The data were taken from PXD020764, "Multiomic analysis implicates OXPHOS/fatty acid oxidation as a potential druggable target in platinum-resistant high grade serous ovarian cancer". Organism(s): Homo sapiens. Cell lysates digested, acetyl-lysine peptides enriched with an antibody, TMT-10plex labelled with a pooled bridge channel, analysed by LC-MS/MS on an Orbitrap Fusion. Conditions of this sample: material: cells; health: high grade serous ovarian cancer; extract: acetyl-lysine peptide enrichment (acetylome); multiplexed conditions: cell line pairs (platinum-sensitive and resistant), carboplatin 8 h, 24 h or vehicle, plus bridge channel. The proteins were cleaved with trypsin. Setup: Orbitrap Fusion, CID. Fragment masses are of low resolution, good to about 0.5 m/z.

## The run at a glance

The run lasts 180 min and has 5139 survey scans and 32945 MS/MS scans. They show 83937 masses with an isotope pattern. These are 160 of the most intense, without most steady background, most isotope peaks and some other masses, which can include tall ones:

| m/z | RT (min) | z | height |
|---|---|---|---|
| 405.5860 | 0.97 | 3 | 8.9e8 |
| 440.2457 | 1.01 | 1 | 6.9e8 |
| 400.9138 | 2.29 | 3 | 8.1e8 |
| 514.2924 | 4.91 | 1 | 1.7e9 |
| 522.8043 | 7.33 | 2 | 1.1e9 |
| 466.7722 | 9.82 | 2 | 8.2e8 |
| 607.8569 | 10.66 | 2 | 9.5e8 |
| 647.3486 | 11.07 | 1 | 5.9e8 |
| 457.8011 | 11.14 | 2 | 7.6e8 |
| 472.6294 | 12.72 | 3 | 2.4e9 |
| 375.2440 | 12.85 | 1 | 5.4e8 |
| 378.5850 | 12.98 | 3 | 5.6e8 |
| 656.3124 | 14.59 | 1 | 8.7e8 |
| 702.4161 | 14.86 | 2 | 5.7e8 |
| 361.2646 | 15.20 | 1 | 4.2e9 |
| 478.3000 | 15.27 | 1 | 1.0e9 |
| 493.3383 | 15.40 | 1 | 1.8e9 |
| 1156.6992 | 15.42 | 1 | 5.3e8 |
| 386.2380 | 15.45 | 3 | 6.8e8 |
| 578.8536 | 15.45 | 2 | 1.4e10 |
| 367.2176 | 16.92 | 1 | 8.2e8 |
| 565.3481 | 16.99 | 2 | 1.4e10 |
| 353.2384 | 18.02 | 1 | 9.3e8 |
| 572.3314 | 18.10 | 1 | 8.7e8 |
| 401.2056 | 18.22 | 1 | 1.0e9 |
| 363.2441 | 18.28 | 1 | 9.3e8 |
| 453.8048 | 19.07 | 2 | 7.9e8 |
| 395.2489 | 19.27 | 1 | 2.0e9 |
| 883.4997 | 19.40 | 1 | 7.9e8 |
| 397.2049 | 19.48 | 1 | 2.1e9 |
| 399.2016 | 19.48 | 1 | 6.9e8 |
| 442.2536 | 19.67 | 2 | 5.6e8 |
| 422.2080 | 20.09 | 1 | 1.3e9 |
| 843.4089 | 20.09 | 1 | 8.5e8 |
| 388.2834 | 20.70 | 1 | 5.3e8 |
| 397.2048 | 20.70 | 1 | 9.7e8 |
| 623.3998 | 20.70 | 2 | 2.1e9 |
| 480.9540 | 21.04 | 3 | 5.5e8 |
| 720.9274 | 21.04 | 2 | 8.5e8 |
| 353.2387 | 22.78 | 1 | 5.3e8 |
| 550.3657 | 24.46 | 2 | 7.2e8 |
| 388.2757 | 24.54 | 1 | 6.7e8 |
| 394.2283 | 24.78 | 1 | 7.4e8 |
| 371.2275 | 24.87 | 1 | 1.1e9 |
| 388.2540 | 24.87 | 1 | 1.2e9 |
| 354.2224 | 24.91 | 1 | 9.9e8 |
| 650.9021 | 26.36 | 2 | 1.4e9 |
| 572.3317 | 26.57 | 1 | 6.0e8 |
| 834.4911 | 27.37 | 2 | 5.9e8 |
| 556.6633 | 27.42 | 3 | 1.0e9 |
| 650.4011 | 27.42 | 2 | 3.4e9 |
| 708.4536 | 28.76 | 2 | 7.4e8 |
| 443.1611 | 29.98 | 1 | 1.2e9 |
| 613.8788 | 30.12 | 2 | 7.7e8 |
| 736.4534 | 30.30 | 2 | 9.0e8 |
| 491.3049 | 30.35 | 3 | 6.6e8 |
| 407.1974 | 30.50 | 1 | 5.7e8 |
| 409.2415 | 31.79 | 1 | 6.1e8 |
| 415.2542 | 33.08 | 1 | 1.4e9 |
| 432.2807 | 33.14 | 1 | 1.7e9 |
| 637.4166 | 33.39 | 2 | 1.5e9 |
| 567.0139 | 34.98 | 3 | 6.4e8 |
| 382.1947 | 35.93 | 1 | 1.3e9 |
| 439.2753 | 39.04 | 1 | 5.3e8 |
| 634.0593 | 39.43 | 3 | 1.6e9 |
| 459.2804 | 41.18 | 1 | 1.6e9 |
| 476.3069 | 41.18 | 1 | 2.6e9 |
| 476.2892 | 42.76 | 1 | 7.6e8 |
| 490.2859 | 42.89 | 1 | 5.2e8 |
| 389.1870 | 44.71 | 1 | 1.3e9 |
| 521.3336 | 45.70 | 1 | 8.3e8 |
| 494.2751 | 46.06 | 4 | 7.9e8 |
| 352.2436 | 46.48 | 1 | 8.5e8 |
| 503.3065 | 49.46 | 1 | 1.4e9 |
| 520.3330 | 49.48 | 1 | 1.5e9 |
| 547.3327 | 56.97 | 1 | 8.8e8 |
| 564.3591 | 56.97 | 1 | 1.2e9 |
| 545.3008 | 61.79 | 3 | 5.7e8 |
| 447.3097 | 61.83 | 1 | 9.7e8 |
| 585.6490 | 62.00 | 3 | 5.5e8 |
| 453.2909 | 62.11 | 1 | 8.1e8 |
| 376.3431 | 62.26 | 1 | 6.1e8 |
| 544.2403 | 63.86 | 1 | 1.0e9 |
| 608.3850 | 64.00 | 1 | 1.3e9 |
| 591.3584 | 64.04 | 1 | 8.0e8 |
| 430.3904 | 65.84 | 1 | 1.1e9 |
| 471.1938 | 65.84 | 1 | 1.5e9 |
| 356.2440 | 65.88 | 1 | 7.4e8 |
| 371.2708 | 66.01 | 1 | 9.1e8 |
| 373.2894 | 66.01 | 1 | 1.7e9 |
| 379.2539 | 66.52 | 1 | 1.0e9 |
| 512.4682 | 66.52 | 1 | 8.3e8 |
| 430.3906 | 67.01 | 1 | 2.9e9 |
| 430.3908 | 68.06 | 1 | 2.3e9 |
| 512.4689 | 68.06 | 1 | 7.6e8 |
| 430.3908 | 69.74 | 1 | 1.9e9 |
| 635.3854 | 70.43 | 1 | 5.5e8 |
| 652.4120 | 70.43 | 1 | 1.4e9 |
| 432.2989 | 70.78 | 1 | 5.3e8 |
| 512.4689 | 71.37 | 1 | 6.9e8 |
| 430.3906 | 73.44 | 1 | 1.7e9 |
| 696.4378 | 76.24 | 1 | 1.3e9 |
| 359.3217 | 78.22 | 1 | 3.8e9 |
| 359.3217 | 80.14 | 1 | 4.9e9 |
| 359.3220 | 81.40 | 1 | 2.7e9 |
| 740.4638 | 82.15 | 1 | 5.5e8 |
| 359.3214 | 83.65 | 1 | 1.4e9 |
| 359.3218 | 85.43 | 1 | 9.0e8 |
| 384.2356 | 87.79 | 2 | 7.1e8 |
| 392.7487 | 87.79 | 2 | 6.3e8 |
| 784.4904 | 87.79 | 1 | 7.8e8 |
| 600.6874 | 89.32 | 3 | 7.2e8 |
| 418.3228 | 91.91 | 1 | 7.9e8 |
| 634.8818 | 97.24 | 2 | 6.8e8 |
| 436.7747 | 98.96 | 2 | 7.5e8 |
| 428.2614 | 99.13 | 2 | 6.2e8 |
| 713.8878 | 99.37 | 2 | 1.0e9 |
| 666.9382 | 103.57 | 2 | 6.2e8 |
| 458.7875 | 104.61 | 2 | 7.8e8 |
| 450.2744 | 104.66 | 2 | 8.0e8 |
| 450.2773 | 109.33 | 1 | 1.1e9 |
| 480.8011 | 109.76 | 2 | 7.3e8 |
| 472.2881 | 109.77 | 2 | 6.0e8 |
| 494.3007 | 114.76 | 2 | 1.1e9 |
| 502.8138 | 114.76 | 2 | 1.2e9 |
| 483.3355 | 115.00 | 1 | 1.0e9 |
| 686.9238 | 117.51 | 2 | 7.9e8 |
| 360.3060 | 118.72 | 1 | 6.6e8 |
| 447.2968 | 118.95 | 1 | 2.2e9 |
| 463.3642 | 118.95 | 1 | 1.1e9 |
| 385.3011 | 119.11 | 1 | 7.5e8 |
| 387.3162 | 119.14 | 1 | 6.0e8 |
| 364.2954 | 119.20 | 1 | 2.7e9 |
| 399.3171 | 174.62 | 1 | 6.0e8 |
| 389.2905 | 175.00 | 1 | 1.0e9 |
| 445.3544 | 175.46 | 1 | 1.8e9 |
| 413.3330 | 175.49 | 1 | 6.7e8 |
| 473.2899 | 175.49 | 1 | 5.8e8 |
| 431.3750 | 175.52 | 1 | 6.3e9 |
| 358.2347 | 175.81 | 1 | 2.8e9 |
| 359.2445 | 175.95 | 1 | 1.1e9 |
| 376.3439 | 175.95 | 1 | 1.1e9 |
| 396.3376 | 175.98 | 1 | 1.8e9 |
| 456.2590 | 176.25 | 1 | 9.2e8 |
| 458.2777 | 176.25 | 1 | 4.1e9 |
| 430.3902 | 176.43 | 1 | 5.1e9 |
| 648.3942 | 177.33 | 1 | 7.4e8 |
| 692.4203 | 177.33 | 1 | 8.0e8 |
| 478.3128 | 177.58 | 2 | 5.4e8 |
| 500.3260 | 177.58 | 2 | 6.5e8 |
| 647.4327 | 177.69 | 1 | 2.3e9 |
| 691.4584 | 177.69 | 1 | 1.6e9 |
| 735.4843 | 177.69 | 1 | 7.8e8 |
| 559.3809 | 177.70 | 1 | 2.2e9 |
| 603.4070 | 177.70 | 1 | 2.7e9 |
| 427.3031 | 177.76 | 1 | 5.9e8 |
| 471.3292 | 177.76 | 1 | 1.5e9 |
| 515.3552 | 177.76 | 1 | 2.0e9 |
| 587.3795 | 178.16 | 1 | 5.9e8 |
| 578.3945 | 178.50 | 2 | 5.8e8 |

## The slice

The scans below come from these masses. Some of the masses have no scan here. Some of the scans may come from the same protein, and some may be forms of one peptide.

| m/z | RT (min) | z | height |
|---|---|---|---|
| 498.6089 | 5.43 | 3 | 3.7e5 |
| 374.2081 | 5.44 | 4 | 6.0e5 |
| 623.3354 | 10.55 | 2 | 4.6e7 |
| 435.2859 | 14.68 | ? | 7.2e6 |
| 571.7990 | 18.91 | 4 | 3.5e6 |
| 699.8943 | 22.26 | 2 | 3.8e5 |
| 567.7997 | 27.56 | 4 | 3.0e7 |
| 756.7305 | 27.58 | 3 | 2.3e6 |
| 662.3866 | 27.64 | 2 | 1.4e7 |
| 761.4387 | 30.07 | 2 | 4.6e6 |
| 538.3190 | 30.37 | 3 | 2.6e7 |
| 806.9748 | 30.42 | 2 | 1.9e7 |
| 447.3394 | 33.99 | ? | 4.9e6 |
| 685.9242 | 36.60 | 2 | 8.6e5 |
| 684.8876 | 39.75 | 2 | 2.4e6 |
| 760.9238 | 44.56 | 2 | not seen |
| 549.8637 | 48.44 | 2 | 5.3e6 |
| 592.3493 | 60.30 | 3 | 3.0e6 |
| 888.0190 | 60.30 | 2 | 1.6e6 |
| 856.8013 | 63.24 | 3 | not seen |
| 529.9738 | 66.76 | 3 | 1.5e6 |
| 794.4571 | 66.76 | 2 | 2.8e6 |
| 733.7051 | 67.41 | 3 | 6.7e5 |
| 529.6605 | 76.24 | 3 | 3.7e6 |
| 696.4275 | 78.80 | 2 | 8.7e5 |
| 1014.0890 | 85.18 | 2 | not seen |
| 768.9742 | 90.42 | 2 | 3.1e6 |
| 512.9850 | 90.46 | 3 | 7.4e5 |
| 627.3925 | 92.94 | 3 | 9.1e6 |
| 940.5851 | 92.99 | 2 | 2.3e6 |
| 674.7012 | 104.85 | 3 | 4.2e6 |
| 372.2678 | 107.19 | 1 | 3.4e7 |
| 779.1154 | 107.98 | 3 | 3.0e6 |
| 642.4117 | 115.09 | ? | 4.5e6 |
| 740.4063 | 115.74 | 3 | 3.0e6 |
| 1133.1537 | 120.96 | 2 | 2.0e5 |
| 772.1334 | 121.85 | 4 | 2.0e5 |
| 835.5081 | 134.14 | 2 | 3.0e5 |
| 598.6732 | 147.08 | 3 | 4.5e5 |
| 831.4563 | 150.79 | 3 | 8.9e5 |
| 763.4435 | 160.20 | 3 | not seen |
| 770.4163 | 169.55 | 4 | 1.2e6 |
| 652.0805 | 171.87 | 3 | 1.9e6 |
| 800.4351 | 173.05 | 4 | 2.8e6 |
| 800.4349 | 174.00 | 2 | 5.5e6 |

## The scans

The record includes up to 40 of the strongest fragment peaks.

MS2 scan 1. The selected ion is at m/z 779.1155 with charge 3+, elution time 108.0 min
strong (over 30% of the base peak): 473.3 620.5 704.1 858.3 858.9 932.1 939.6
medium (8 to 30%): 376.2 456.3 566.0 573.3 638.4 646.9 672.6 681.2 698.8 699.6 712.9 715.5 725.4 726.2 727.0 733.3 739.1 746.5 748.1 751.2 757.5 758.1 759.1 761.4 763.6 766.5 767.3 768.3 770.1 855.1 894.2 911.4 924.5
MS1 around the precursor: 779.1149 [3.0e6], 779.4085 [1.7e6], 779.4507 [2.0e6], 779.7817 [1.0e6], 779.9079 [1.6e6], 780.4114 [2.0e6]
Matched peaks: 376.2 y1+, 473.3 y2+, 620.5 y3+, 698.8 y10++, 704.1 b11-H2O++, 712.9 b11++, 858.9 b13++, 911.4 y5+, 932.1 b14++, 939.6 b6+
Best hit: (tmt)-IIPSEK(ac)PSSTLQYFPK(tmt)
Confidence in the match: good

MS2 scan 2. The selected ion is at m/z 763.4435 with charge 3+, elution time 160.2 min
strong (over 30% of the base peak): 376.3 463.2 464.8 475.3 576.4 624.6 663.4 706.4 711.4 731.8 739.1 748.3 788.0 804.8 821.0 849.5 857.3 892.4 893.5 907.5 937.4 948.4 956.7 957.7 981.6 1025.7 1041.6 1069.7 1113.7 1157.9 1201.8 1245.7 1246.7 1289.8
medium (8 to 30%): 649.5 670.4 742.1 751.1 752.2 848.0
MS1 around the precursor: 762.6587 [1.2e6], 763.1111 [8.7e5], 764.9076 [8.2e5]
Matched peaks: 376.3 y1+, 464.8 b5++, 576.4 y3+, 624.6 y9++, 663.4 y4+, 848.0 b12-H2O++, 857.3 b12++, 948.4 y14++, 1041.6 b6+
Best hit: (tmt)-YHWLVLPWTSISSLK(tmt)
Confidence in the match: good

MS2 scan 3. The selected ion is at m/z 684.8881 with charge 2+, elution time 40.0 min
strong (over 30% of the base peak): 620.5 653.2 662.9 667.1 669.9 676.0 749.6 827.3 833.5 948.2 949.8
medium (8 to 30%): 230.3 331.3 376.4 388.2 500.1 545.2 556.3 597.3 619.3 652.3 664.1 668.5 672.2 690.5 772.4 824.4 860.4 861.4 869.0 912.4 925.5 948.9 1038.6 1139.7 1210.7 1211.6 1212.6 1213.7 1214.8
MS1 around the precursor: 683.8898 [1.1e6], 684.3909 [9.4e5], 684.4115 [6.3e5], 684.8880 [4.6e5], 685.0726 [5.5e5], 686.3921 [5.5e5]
Matched peaks: 331.3 b1+, 545.2 b3+, 597.3 y5+, 676.0 p-H2O++, 772.4 b5+, 824.4 y7+, 925.5 y8+, 1038.6 y9+
Best hit: (tmt)-TITGK(ac)TFSSR
Confidence in the match: good

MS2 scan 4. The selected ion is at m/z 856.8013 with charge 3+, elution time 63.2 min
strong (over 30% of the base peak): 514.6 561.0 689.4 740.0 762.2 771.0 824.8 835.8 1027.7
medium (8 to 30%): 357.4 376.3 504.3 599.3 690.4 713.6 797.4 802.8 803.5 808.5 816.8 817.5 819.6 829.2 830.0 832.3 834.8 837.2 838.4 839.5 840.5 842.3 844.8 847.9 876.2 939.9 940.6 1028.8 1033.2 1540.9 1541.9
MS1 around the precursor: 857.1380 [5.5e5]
Matched peaks: 357.4 b4++, 376.3 y1+, 504.3 y2+, 514.6 b10+++ or y7++, 561.0 b7++, 599.3 y8++, 689.4 y4+, 690.4 y4+ 13C, 713.6 b4+, 762.2 b10-H2O++, 771.0 b10++, 817.5 y5+, 819.6 b11++, 876.2 b12++, 939.9 b13++, 1027.7 y7+, 1028.8 y7+ 13C, 1540.9 b10+, 1541.9 b10+ 13C
Best hit: (tmt)-VRIDEYDYSK(ac)PIQGQQK(tmt) selected as M+1
Confidence in the match: firm

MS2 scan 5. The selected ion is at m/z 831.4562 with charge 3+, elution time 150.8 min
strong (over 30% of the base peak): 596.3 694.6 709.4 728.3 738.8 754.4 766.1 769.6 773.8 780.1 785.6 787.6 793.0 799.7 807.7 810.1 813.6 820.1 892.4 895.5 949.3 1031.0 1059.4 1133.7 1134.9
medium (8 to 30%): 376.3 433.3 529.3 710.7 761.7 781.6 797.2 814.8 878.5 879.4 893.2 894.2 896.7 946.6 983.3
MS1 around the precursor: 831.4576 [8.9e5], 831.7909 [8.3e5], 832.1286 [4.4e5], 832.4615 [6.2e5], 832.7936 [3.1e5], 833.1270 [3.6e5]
Matched peaks: 376.3 y1+, 433.3 y2+, 596.3 y3+, 709.4 y4+, 773.8 y11++, 799.7 b13++, 878.5 y5-NH3+, 892.4 b14++, 895.5 y5+, 946.6 b7+, 949.3 b15++, 1031.0 y16++ or b16++, 1059.4 b17++ or b8+
Best hit: (tmt)-TTAGLC(cam)LLTWGGHWLYGK(tmt)
Confidence in the match: good

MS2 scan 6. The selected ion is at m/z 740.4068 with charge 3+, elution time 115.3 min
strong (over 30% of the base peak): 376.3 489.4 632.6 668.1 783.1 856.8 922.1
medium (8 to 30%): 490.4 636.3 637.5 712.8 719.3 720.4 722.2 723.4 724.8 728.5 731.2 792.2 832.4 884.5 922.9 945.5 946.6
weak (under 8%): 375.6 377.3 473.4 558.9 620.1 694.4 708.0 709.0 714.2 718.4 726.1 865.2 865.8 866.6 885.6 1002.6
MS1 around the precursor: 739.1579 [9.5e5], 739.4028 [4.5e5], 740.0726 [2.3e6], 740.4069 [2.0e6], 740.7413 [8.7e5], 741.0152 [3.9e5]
Matched peaks: 376.3 y1+, 377.3 y1+ 13C, 489.4 y2+, 490.4 y2+ 13C, 558.9 b9++, 637.5 y10++, 719.3 b4+, 783.1 b13-H2O++, 792.2 b13++, 832.4 b5+, 922.1 b15++, 945.5 b6+ or y15++, 1002.6 b7+
Best hit: (tmt)-VNEM(ox)IIGGGMAYTFLK(tmt) selected as M+1
Confidence in the match: good

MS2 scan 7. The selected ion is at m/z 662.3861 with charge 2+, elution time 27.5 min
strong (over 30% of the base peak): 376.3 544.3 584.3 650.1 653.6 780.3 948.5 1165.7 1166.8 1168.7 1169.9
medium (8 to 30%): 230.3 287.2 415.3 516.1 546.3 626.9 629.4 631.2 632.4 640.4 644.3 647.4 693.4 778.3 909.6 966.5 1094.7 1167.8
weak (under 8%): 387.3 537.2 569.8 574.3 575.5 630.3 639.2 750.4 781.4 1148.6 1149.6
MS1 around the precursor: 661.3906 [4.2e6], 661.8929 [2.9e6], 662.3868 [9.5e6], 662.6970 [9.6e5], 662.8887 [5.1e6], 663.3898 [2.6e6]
Matched peaks: 287.2 b1+, 376.3 y1+, 387.3 a2+, 415.3 b2+, 516.1 a3+, 544.3 b3+, 546.3 y2+, 631.2 b4+, 653.6 p-H2O++, 693.4 y3+, 750.4 a5+, 778.3 b5+, 780.3 y4+, 781.4 y4+ 13C, 909.6 y5+, 948.5 b6+
Best hit: (tmt)-GQESFK(ac)K(tmt)
Confidence in the match: firm

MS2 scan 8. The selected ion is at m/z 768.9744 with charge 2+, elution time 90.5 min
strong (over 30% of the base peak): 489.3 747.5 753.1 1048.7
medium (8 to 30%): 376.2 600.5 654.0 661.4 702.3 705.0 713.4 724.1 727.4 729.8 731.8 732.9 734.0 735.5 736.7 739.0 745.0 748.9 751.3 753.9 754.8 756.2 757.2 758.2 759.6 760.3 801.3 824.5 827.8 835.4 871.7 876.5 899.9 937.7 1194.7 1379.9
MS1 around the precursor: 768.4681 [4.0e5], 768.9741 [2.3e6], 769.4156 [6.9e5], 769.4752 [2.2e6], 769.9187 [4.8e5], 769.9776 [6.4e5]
Matched peaks: 376.2 y1+, 489.3 y2+, 600.5 b3+, 661.4 y4+, 713.4 b4+, 824.5 y5+, 876.5 b5+, 937.7 y6+, 1048.7 b7+, 1194.7 y8+
Best hit: (tmt)-ISK(ac)LYGDLK(tmt)
Confidence in the match: firm

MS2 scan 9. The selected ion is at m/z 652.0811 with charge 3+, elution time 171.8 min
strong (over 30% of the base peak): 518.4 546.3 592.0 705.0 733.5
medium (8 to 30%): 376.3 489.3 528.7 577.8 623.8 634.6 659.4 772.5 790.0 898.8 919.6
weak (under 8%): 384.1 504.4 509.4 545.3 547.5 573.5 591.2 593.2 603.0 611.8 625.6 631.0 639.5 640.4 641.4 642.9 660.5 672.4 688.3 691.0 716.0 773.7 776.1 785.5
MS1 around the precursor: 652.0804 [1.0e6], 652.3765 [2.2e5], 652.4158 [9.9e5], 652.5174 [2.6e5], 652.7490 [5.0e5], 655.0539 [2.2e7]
Matched peaks: 376.3 y1+, 489.3 y2+, 518.4 b8++, 528.7 y7++, 546.3 y3+, 547.5 y3+ 13C, 592.0 b9++, 659.4 y4+, 660.5 y4+ 13C, 672.4 b5+, 705.0 b11++, 733.5 b12++, 772.5 y5+, 785.5 b6+, 790.0 b13++, 919.6 y6+
Best hit: (tmt)-GGNLTLLHFLLGLK(tmt)
Confidence in the match: firm

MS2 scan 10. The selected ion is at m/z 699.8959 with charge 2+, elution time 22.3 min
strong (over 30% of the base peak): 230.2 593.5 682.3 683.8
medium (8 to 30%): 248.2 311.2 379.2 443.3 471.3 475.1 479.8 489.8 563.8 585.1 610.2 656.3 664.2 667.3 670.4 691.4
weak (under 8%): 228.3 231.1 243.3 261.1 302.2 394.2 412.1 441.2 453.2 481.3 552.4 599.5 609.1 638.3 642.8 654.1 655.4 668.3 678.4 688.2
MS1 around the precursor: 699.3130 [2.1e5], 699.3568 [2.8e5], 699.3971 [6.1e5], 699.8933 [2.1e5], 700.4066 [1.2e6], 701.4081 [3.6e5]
Matched peaks: no ion series assigned
Best hit: no confident match

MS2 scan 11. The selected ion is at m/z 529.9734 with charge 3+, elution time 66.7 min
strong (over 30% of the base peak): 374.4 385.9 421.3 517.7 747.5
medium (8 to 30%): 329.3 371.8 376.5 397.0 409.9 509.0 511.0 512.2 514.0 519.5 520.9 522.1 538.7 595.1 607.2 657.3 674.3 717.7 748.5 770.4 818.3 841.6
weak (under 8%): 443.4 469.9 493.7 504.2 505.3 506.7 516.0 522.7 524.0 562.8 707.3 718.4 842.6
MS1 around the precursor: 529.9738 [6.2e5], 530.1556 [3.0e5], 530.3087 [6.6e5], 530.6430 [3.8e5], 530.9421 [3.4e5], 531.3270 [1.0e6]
Matched peaks: 329.3 b4++, 374.4 y6++, 385.9 b5++, 409.9 y7++, 421.3 b6++, 469.9 b7++, 524.0 p-H2O+++, 657.3 b4+, 707.3 b11++, 747.5 y6+, 748.5 y6+ 13C, 770.4 b5+, 818.3 y7+, 841.6 b6+, 842.6 b6+ 13C
Best hit: (tmt)-AADK(ac)LAPAQYIR
Confidence in the match: firm

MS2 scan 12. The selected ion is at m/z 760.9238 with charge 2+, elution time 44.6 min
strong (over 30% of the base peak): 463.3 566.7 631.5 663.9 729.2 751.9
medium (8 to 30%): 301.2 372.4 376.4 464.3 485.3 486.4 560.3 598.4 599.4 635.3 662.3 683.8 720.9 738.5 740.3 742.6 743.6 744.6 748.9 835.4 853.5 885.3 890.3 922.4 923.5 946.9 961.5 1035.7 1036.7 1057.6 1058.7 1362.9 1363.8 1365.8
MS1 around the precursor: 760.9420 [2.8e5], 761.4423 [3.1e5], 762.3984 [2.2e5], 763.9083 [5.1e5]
Matched peaks: 376.4 y1+, 463.3 y2+, 464.3 y2+ 13C, 560.3 y3+, 631.5 y4+, 662.3 b4+, 751.9 p-H2O++, 890.3 b6+, 961.5 b7+, 1058.7 b8+
Best hit: (tmt)-TAMEVEAPSK(tmt)
Confidence in the match: firm

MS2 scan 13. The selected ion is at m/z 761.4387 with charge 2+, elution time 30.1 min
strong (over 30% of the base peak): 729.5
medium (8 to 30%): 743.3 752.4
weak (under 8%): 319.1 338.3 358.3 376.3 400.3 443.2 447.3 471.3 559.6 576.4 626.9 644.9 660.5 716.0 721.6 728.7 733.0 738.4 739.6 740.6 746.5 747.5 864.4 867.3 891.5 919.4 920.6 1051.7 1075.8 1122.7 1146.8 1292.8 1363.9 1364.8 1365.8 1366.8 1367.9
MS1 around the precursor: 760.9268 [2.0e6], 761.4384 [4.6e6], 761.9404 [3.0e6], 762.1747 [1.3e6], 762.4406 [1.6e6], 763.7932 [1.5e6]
Matched peaks: 358.3 y1-H2O+, 376.3 y1+, 443.2 a2+, 471.3 b2+, 729.5 b4-NH3+, 746.5 b4+, 752.4 p-H2O++, 1051.7 y7+, 1146.8 b8+
Best hit: (tmt)-AK(ac)M(ox)QASIEK(tmt)
Confidence in the match: tentative

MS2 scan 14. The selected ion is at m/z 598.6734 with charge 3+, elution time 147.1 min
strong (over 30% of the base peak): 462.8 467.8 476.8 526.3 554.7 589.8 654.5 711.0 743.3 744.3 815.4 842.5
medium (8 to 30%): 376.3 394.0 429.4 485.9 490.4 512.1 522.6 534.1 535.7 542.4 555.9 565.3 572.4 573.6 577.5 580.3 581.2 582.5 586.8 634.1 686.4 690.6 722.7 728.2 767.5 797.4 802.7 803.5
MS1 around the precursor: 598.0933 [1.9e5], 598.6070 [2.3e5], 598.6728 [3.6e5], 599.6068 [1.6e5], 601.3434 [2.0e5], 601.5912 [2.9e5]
Matched peaks: 467.8 b6-H2O++, 476.8 b6++, 490.4 y8++, 526.3 b7++, 554.7 b8++, 686.4 y5+, 743.3 y6+, 744.3 y6+ 13C, 797.4 b5-H2O+, 815.4 b5+, 842.5 y7+
Best hit: (tmt)-GFFFSHVGWLLVR
Confidence in the match: firm

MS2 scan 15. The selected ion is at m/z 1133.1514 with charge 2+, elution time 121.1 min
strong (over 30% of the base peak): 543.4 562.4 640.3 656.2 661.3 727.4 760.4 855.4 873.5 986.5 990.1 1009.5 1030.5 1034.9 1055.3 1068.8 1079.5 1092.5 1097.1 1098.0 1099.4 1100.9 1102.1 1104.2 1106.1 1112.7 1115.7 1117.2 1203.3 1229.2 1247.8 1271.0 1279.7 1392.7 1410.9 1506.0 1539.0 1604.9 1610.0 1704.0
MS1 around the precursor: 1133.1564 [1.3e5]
Matched peaks: 543.4 b3+, 562.4 y3+, 656.2 b4+, 661.3 y4+, 727.4 b5+, 760.4 y5+, 855.4 b6+, 873.5 y6+, 986.5 y7+, 1247.8 y9+, 1279.7 b9+, 1392.7 b10+, 1410.9 y10+, 1506.0 b11+, 1539.0 y11+, 1604.9 b12+, 1610.0 y12+, 1704.0 b13+
Best hit: (tmt)-NAQLAQYNFILVVGEK(tmt)
Confidence in the match: firm

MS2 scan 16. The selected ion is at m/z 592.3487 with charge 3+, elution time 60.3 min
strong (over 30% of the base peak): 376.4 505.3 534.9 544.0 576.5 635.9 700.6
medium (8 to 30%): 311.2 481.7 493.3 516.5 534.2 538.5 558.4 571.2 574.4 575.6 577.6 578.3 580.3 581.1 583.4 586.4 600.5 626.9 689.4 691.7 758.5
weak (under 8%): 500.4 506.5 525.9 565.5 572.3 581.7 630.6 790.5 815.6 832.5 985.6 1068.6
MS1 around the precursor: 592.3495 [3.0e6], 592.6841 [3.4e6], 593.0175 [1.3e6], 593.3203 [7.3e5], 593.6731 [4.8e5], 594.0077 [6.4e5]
Matched peaks: 376.4 y1+, 493.3 b8++, 500.4 y7-H2O++, 505.3 y2+, 506.5 y2+ 13C, 516.5 b4+, 534.9 b9-H2O++, 544.0 b9++, 558.4 y3-H2O+, 576.5 y3+, 577.6 y3+ 13C, 586.4 p-H2O+++, 600.5 b10++, 626.9 b11-H2O++, 630.6 y9++, 635.9 b11++, 689.4 y4+, 691.7 b12-H2O++, 700.6 b12++, 758.5 b6+, 790.5 y5+, 815.6 b7+, 985.6 b8+, 1068.6 b9-H2O+
Best hit: (tmt)-AGGTEIGK(ac)TLAEK(tmt)
Confidence in the match: firm

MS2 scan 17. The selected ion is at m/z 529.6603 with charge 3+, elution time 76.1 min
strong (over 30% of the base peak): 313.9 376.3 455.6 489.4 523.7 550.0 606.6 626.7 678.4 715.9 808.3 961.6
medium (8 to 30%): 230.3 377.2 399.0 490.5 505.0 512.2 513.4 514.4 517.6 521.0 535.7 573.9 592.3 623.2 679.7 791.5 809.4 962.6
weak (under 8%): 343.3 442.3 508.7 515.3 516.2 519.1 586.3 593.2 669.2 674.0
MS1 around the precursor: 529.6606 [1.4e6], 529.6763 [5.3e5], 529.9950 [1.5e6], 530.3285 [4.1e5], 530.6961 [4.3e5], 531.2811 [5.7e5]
Matched peaks: 313.9 y3++, 343.3 b1+, 376.3 y1+, 377.2 y1+ 13C, 399.0 y4++, 455.6 y5++, 489.4 y2+, 490.5 y2+ 13C, 523.7 p-H2O+++, 550.0 b7++, 606.6 b8++, 623.2 y8++, 678.4 b4+, 791.5 b5+, 961.6 b6+, 962.6 b6+ 13C
Best hit: (tmt)-LYGDLK(ac)HLK(tmt)
Confidence in the match: firm

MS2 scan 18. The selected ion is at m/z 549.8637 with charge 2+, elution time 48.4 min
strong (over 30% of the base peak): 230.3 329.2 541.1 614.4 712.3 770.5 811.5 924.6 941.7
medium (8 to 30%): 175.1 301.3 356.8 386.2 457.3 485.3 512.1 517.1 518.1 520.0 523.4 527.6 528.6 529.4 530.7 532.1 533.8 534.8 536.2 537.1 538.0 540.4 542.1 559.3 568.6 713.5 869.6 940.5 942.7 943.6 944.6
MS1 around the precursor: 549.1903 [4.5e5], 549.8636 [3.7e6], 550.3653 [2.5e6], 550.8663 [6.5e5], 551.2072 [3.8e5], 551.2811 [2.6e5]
Matched peaks: 175.1 y1+, 301.3 a1+, 329.2 b1+, 386.2 b2+, 457.3 a3+, 485.3 b3+, 541.1 p-H2O++, 614.4 y5+, 712.3 b5+, 713.5 y6+, 770.5 y7+, 811.5 b6+, 924.6 b7+
Best hit: (tmt)-VGVGK(ac)VIR
Confidence in the match: firm

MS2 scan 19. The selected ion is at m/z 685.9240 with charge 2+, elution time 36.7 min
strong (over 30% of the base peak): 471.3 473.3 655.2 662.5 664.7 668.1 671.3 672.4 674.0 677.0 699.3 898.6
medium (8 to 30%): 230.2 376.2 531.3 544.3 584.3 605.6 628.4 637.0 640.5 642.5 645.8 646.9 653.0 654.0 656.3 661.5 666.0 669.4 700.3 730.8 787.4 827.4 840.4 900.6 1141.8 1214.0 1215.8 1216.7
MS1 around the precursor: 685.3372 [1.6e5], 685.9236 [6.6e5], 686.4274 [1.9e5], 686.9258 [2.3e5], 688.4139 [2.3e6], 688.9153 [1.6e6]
Matched peaks: 376.2 y1+, 471.3 b2+, 473.3 y2+, 544.3 y3+, 584.3 b3+, 672.4 y4+, 677.0 p-H2O++, 699.3 b4+, 700.3 b4+ 13C, 787.4 y5+, 827.4 b5+, 898.6 b6+, 900.6 y6+
Best hit: (tmt)-AK(ac)LDQAPK(tmt)
Confidence in the match: firm

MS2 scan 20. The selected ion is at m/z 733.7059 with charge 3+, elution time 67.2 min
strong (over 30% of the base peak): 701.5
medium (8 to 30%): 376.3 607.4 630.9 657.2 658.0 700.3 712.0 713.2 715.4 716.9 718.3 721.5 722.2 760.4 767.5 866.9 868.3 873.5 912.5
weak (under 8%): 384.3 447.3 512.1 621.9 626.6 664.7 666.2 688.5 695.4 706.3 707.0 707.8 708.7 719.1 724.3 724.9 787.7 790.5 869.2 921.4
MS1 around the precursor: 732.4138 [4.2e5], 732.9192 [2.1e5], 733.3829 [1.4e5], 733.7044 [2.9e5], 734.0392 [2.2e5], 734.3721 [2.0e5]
Matched peaks: 376.3 y1+, 384.3 y4++, 607.4 y3+, 621.9 b11-H2O++, 630.9 b11++, 716.9 b13++, 760.4 b5+, 767.5 y4+, 873.5 b6+, 912.5 b7-H2O+ or b16++, 921.4 y6-H2O+
Best hit: (tmt)-GC(cam)ITVIGGGDTATC(cam)C(cam)AK(tmt)
Confidence in the match: good

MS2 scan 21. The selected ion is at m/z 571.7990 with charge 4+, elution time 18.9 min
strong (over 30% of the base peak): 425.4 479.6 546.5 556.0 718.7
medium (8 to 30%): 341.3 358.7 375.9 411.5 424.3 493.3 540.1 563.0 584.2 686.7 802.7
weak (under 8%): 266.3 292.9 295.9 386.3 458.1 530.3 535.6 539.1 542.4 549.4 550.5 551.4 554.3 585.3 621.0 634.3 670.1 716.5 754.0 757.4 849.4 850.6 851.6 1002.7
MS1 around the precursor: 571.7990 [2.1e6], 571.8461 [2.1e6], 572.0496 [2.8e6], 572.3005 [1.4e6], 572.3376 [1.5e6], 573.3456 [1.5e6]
Matched peaks: 341.3 b4++, 358.7 y4++, 424.3 b2+, 425.4 b6++, 479.6 y10+++, 549.4 y7++, 556.0 b13+++ or a3+, 584.2 b3+, 585.3 b3+ 13C, 670.1 y9++, 718.7 y10++, 754.0 y11++, 802.7 y12++, 849.4 b6+
Best hit: (tmt)-GHC(cam)PPAPAK(ac)PM(ox)HPENK(tmt)
Confidence in the match: firm

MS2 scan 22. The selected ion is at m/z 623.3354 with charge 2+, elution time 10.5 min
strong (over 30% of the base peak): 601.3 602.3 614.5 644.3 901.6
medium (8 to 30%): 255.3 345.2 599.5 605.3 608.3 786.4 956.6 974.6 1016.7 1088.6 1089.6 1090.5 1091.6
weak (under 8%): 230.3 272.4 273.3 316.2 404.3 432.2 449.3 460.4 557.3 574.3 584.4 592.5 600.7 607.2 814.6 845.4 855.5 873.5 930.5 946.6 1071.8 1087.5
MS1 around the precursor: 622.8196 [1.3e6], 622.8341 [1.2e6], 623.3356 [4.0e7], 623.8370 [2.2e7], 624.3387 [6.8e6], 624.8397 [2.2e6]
Matched peaks: 255.3 y2-NH3+, 272.4 y2+, 345.2 b1+, 404.3 a2+, 432.2 b2+, 460.4 y4+, 574.3 a3+, 584.4 b3-H2O+, 614.5 p-H2O++, 644.3 y6+, 786.4 b5+, 814.6 y7+, 845.4 a6+, 855.5 b6-H2O+, 873.5 b6+, 901.6 y8+, 946.6 a7+, 956.6 b7-H2O+, 974.6 b7+, 1071.8 b8+
Best hit: (tmt)-DSK(ac)PSSTPR
Confidence in the match: firm

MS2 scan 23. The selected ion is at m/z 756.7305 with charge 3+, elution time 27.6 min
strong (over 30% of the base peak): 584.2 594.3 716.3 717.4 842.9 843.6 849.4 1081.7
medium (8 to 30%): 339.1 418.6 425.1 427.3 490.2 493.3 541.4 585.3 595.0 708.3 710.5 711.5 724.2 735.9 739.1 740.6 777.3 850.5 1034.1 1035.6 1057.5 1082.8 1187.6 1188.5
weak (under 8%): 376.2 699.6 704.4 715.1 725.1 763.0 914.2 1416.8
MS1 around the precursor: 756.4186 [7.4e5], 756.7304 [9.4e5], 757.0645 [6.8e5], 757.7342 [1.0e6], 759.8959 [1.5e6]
Against scan 21, the neutral mass is about 16.00 Da lighter. Recurring here: scan 21's b3+, b6+ and b6++. Shifted by that mass, divided by the ion's charge: scan 21's y7++ to 541.4, y10++ to 710.5.
Matched peaks: 376.2 y1+, 425.1 b6++, 427.3 y5++, 490.2 y2+, 541.4 y7++, 584.2 b3+, 585.3 b3+ 13C, 594.3 b9++, 708.3 b11++, 710.5 y10++, 716.3 y4+, 717.4 y4+ 13C, 777.3 b12++, 842.9 y13++, 849.4 b6+, 850.5 b6+ 13C, 914.2 y14-H2O++, 1081.7 y7+, 1082.8 y7+ 13C, 1187.6 b9+, 1188.5 b9+ 13C
Best hit: (tmt)-GHC(cam)PPAPAK(ac)PMHPENK(tmt)
Confidence in the match: good

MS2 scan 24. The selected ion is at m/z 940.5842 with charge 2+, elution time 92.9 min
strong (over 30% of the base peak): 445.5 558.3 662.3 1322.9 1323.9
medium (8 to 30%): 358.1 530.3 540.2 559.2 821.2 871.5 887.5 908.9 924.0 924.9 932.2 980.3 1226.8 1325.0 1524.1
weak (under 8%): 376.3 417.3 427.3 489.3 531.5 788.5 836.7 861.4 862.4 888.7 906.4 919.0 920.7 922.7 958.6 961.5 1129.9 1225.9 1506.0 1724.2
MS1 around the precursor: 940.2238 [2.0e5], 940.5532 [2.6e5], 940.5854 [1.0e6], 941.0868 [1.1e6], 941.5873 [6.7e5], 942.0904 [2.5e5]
Matched peaks: 358.1 b1+, 376.3 y1+, 417.3 a2+, 427.3 b2-H2O+, 489.3 y2+, 530.3 a3+, 540.2 b3-H2O+, 558.3 b3+, 559.2 b3+ 13C, 662.3 y10++, 788.5 y4+, 887.5 y5+, 958.6 y6+, 1225.9 y9+, 1322.9 y10+, 1506.0 y12-NH3+
Best hit: (tmt)-QSLPPGLAVK(ac)ELK(tmt)
Confidence in the match: firm

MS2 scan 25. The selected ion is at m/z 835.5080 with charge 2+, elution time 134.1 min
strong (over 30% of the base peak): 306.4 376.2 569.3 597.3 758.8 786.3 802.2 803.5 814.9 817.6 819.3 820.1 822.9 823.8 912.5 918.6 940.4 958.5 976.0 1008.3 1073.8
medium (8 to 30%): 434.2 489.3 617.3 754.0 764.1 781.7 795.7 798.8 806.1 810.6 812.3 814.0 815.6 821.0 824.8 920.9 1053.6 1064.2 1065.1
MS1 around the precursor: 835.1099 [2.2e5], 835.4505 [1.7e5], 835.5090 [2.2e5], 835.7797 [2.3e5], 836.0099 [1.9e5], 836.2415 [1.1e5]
Matched peaks: 376.2 y1+, 434.2 b2+, 489.3 y7++, 569.3 a3+, 597.3 b3+, 617.3 y4+, 940.4 b6+, 1053.6 b7+, 1073.8 y8+
Best hit: (tmt)-FGYPFVIIAGK(tmt)
Confidence in the match: firm

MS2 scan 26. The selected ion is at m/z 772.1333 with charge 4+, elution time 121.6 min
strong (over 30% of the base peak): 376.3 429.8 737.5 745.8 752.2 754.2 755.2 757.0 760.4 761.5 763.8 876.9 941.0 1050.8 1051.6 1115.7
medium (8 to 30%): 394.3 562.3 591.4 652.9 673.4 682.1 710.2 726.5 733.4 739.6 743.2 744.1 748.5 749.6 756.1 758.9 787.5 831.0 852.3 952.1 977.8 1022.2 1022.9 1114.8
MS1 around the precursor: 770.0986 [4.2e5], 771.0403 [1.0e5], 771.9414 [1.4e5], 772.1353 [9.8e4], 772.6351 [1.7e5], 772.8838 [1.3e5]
Matched peaks: 394.3 y3-NH3+ or b5++, 652.9 y11++, 673.4 b4+, 726.5 y12++, 733.4 y6-NH3+, 787.5 b5+, 876.9 y22+++, 1022.2 y16++, 1050.8 y17++, 1114.8 y18++
Best hit: (tmt)-LDSQNAQGYEWIFIAWSPDHSHVR
Confidence in the match: good

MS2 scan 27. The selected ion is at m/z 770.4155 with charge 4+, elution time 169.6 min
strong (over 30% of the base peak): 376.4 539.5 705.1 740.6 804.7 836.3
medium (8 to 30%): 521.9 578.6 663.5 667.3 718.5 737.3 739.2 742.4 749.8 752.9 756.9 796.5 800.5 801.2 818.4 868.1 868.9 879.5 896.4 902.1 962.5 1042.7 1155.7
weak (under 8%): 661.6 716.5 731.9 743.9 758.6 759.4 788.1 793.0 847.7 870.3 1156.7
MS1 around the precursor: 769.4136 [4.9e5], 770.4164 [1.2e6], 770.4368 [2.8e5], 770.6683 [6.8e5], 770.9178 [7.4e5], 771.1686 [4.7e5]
Matched peaks: 376.4 y1+, 521.9 b6++, 539.5 y2+, 578.6 b7++, 667.3 y3+, 705.1 y10++, 716.5 b4+, 740.6 y11++, 796.5 y4+, 800.5 b11++, 804.7 y12++, 836.3 b12++, 879.5 b5+, 962.5 y15++, 1042.7 b6+, 1155.7 b7+, 1156.7 b7+ 13C
Best hit: (tmt)-LFLIYYISTQQAPSEADLEQYK(tmt)
Confidence in the match: firm

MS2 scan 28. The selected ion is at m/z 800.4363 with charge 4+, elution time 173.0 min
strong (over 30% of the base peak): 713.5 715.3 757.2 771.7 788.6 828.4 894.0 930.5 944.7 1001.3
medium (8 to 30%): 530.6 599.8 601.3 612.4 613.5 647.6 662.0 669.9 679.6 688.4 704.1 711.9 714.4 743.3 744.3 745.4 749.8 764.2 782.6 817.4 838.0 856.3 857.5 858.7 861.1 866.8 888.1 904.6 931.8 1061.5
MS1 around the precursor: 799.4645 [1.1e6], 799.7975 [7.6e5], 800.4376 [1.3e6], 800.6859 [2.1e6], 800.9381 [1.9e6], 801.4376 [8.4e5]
Matched peaks: no ion series assigned
Best hit: no reliable match

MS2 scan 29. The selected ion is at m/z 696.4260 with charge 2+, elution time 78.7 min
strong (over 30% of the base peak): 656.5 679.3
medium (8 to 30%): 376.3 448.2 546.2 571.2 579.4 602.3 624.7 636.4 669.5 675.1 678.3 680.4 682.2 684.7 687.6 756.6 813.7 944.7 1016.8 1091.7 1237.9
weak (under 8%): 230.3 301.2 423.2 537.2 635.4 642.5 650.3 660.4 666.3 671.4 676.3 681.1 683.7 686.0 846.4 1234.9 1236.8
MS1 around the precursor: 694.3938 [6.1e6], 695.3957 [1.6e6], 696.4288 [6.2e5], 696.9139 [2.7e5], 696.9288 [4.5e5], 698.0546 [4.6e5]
Matched peaks: 301.2 b1+, 376.3 y1+, 448.2 b2+, 579.4 b3+, 636.4 b4+, 642.5 y3-NH3+, 687.6 p-H2O++, 756.6 y4+, 813.7 y5+, 846.4 b6+, 944.7 y6+, 1016.8 b7+, 1091.7 y7+
Best hit: (tmt)-AFMGPLK(ac)K(tmt)
Confidence in the match: firm

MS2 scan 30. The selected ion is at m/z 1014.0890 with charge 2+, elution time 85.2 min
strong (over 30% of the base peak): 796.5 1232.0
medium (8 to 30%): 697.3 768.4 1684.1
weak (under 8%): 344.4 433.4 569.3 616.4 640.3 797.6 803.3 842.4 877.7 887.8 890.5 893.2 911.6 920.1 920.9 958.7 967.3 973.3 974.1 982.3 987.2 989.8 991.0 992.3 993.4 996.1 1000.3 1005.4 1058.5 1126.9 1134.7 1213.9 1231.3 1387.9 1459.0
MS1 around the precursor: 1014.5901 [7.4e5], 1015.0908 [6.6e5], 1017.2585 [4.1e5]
Matched peaks: 344.4 b1+, 433.4 y2+, 569.3 b3+, 616.4 y9++, 640.3 b4+, 697.3 b5+, 768.4 a6+, 796.5 b6+, 797.6 b6+ 13C, 890.5 y6+, 1134.7 y8+, 1213.9 y9-H2O+, 1232.0 y9+, 1387.9 y11+, 1459.0 y12+, 1684.1 y14+
Best hit: (tmt)-NPQAGVPPFSSLK(ac)GK(tmt)
Confidence in the match: firm

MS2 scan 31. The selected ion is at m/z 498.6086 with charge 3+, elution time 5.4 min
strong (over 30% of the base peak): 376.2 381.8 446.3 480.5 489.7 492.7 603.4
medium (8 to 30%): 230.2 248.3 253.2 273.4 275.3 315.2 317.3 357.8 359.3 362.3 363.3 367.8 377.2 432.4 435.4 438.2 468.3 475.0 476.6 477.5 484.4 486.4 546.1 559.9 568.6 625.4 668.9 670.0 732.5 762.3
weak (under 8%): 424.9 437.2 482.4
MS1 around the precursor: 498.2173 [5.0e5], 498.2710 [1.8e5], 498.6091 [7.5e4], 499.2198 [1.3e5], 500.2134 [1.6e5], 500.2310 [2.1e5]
Matched peaks: 359.3 b1+, 376.2 y1+, 377.2 y1+ 13C, 381.8 b4++, 435.4 y5++, 437.2 b5-H2O++, 446.3 b5++, 468.3 a2+, 475.0 b6++, 492.7 p-H2O+++, 559.9 b7++, 568.6 y7++, 603.4 y3+, 625.4 b3+, 732.5 y4+, 762.3 b4+
Best hit: (tmt)-EHEHEGK(ac)K(tmt)
Confidence in the match: firm

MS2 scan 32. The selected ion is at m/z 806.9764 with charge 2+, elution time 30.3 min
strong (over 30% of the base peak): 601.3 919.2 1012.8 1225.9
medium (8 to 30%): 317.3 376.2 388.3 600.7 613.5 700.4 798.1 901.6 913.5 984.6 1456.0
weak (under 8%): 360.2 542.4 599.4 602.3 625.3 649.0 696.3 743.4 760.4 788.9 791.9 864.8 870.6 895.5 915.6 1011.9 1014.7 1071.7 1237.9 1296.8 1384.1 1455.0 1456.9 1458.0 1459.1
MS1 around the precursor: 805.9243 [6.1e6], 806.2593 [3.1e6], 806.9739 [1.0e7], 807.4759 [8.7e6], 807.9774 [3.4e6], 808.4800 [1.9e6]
Matched peaks: 317.3 b1+, 360.2 a2+, 376.2 y1+, 388.3 b2+, 542.4 b4+, 599.4 b5+, 601.3 y3+, 602.3 y3+ 13C, 613.5 y10++, 649.0 y11++, 700.4 y4+, 743.4 b7+, 798.1 p-H2O++, 870.6 y5+, 895.5 b8-H2O+, 913.5 b8+, 984.6 a9+, 1012.8 b9+, 1014.7 y7+, 1071.7 y8+, 1225.9 y10+, 1237.9 b11+, 1296.8 y11+
Best hit: (tmt)-SAPGGGSK(ac)VPQK(tmt)
Confidence in the match: firm

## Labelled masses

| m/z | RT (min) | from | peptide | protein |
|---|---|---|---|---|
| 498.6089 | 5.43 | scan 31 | (tmt)-EHEHEGK(ac)K(tmt) | SNW1 |
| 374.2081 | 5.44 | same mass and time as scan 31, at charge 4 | (tmt)-EHEHEGK(ac)K(tmt) | SNW1 |
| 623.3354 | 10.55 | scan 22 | (tmt)-DSK(ac)PSSTPR | NPM1 |
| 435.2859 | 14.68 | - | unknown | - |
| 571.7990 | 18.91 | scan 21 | (tmt)-GHC(cam)PPAPAK(ac)PM(ox)HPENK(tmt) | BCL9L |
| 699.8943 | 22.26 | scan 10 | unknown | - |
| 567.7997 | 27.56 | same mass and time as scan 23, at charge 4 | (tmt)-GHC(cam)PPAPAK(ac)PMHPENK(tmt) | BCL9L |
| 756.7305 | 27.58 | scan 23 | (tmt)-GHC(cam)PPAPAK(ac)PMHPENK(tmt) | BCL9L |
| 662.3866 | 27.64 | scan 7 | (tmt)-GQESFK(ac)K(tmt) | NPM1 |
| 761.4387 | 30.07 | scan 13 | (tmt)-AK(ac)M(ox)QASIEK(tmt) (only a guess) | NPM1, if the peptide is right |
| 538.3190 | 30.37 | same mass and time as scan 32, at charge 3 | (tmt)-SAPGGGSK(ac)VPQK(tmt) | NPM1 |
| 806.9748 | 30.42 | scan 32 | (tmt)-SAPGGGSK(ac)VPQK(tmt) | NPM1 |
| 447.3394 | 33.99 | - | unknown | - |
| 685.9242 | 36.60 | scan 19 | (tmt)-AK(ac)LDQAPK(tmt) | BCL9L |
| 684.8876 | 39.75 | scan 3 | (tmt)-TITGK(ac)TFSSR | ARPC2 |
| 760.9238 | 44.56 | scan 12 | (tmt)-TAMEVEAPSK(tmt) | C11orf98 |
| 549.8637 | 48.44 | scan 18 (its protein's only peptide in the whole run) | (tmt)-VGVGK(ac)VIR | FKBP3 (rests on one peptide) |
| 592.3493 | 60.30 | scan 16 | (tmt)-AGGTEIGK(ac)TLAEK(tmt) | ZRANB2 |
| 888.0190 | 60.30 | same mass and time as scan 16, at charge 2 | (tmt)-AGGTEIGK(ac)TLAEK(tmt) | ZRANB2 |
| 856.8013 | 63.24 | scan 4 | (tmt)-VRIDEYDYSK(ac)PIQGQQK(tmt) selected as M+1 | SDHA |
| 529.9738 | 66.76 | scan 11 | (tmt)-AADK(ac)LAPAQYIR | SNW1 |
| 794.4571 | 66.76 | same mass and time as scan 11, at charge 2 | (tmt)-AADK(ac)LAPAQYIR | SNW1 |
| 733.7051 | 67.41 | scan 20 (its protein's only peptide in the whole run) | (tmt)-GC(cam)ITVIGGGDTATC(cam)C(cam)AK(tmt) | PGK2 (rests on one peptide) |
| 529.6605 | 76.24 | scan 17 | (tmt)-LYGDLK(ac)HLK(tmt) | SDHA |
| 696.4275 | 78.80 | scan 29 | (tmt)-AFMGPLK(ac)K(tmt) | RPL3 |
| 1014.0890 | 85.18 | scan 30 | (tmt)-NPQAGVPPFSSLK(ac)GK(tmt) | BCL9L |
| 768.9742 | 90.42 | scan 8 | (tmt)-ISK(ac)LYGDLK(tmt) | SDHA |
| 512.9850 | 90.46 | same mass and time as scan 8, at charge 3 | (tmt)-ISK(ac)LYGDLK(tmt) | SDHA |
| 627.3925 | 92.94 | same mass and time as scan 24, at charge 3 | (tmt)-QSLPPGLAVK(ac)ELK(tmt) | RPL38 |
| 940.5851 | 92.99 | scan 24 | (tmt)-QSLPPGLAVK(ac)ELK(tmt) | RPL38 |
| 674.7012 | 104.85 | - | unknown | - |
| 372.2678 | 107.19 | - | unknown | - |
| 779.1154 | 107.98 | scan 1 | (tmt)-IIPSEK(ac)PSSTLQYFPK(tmt) | BCL9L |
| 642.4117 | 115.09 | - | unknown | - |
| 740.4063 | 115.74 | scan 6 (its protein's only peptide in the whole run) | (tmt)-VNEM(ox)IIGGGMAYTFLK(tmt) selected as M+1 | PGK2 (rests on one peptide) |
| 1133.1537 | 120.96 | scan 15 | (tmt)-NAQLAQYNFILVVGEK(tmt) | TARS1 (or a close relative) |
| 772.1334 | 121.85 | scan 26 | (tmt)-LDSQNAQGYEWIFIAWSPDHSHVR | TWF1 |
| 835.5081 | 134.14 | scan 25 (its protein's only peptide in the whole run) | (tmt)-FGYPFVIIAGK(tmt) | PARS2 (rests on one peptide) |
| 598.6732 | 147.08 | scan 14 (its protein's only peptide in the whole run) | (tmt)-GFFFSHVGWLLVR | SCD (rests on one peptide) |
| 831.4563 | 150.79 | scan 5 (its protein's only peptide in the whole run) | (tmt)-TTAGLC(cam)LLTWGGHWLYGK(tmt) | AGK (rests on one peptide) |
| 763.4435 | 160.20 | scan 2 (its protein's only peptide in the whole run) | (tmt)-YHWLVLPWTSISSLK(tmt) | APTX (rests on one peptide) |
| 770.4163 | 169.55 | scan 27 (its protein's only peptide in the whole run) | (tmt)-LFLIYYISTQQAPSEADLEQYK(tmt) | SCFD1 (rests on one peptide) |
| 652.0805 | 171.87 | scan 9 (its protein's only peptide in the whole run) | (tmt)-GGNLTLLHFLLGLK(tmt) | URB1 (rests on one peptide) |
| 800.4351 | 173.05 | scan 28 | unknown | - |
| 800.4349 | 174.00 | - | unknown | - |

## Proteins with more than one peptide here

- Scans 1, 19, 21, 23 and 30: 4 peptides of B-cell CLL/lymphoma 9-like protein (BCL9L, Q86UU0). These scans cover residues 28-43, 96-110, 274-281 and 1329-1344 of its 1499 residues.
- Scans 4, 8 and 17: 3 peptides of Succinate dehydrogenase [ubiquinone] flavoprotein subunit, mitochondrial (SDHA, P31040). These scans cover residues 539-550 and 599-615 of its 664 residues.
- Scans 6 and 20: 2 peptides of Phosphoglycerate kinase 2 (PGK2, P07205). These scans cover residues 231-246 and 366-382 of its 417 residues.
- Scans 7, 22 and 32: 3 peptides of Nucleophosmin (NPM1, P06748). These scans cover residues 143-154, 213-221 and 224-230 of its 294 residues. Scan 13 may belong here too.
- Scans 11 and 31: 2 peptides of SNW domain-containing protein 1 (SNW1, Q13573). These scans cover residues 167-178 and 525-532 of its 536 residues.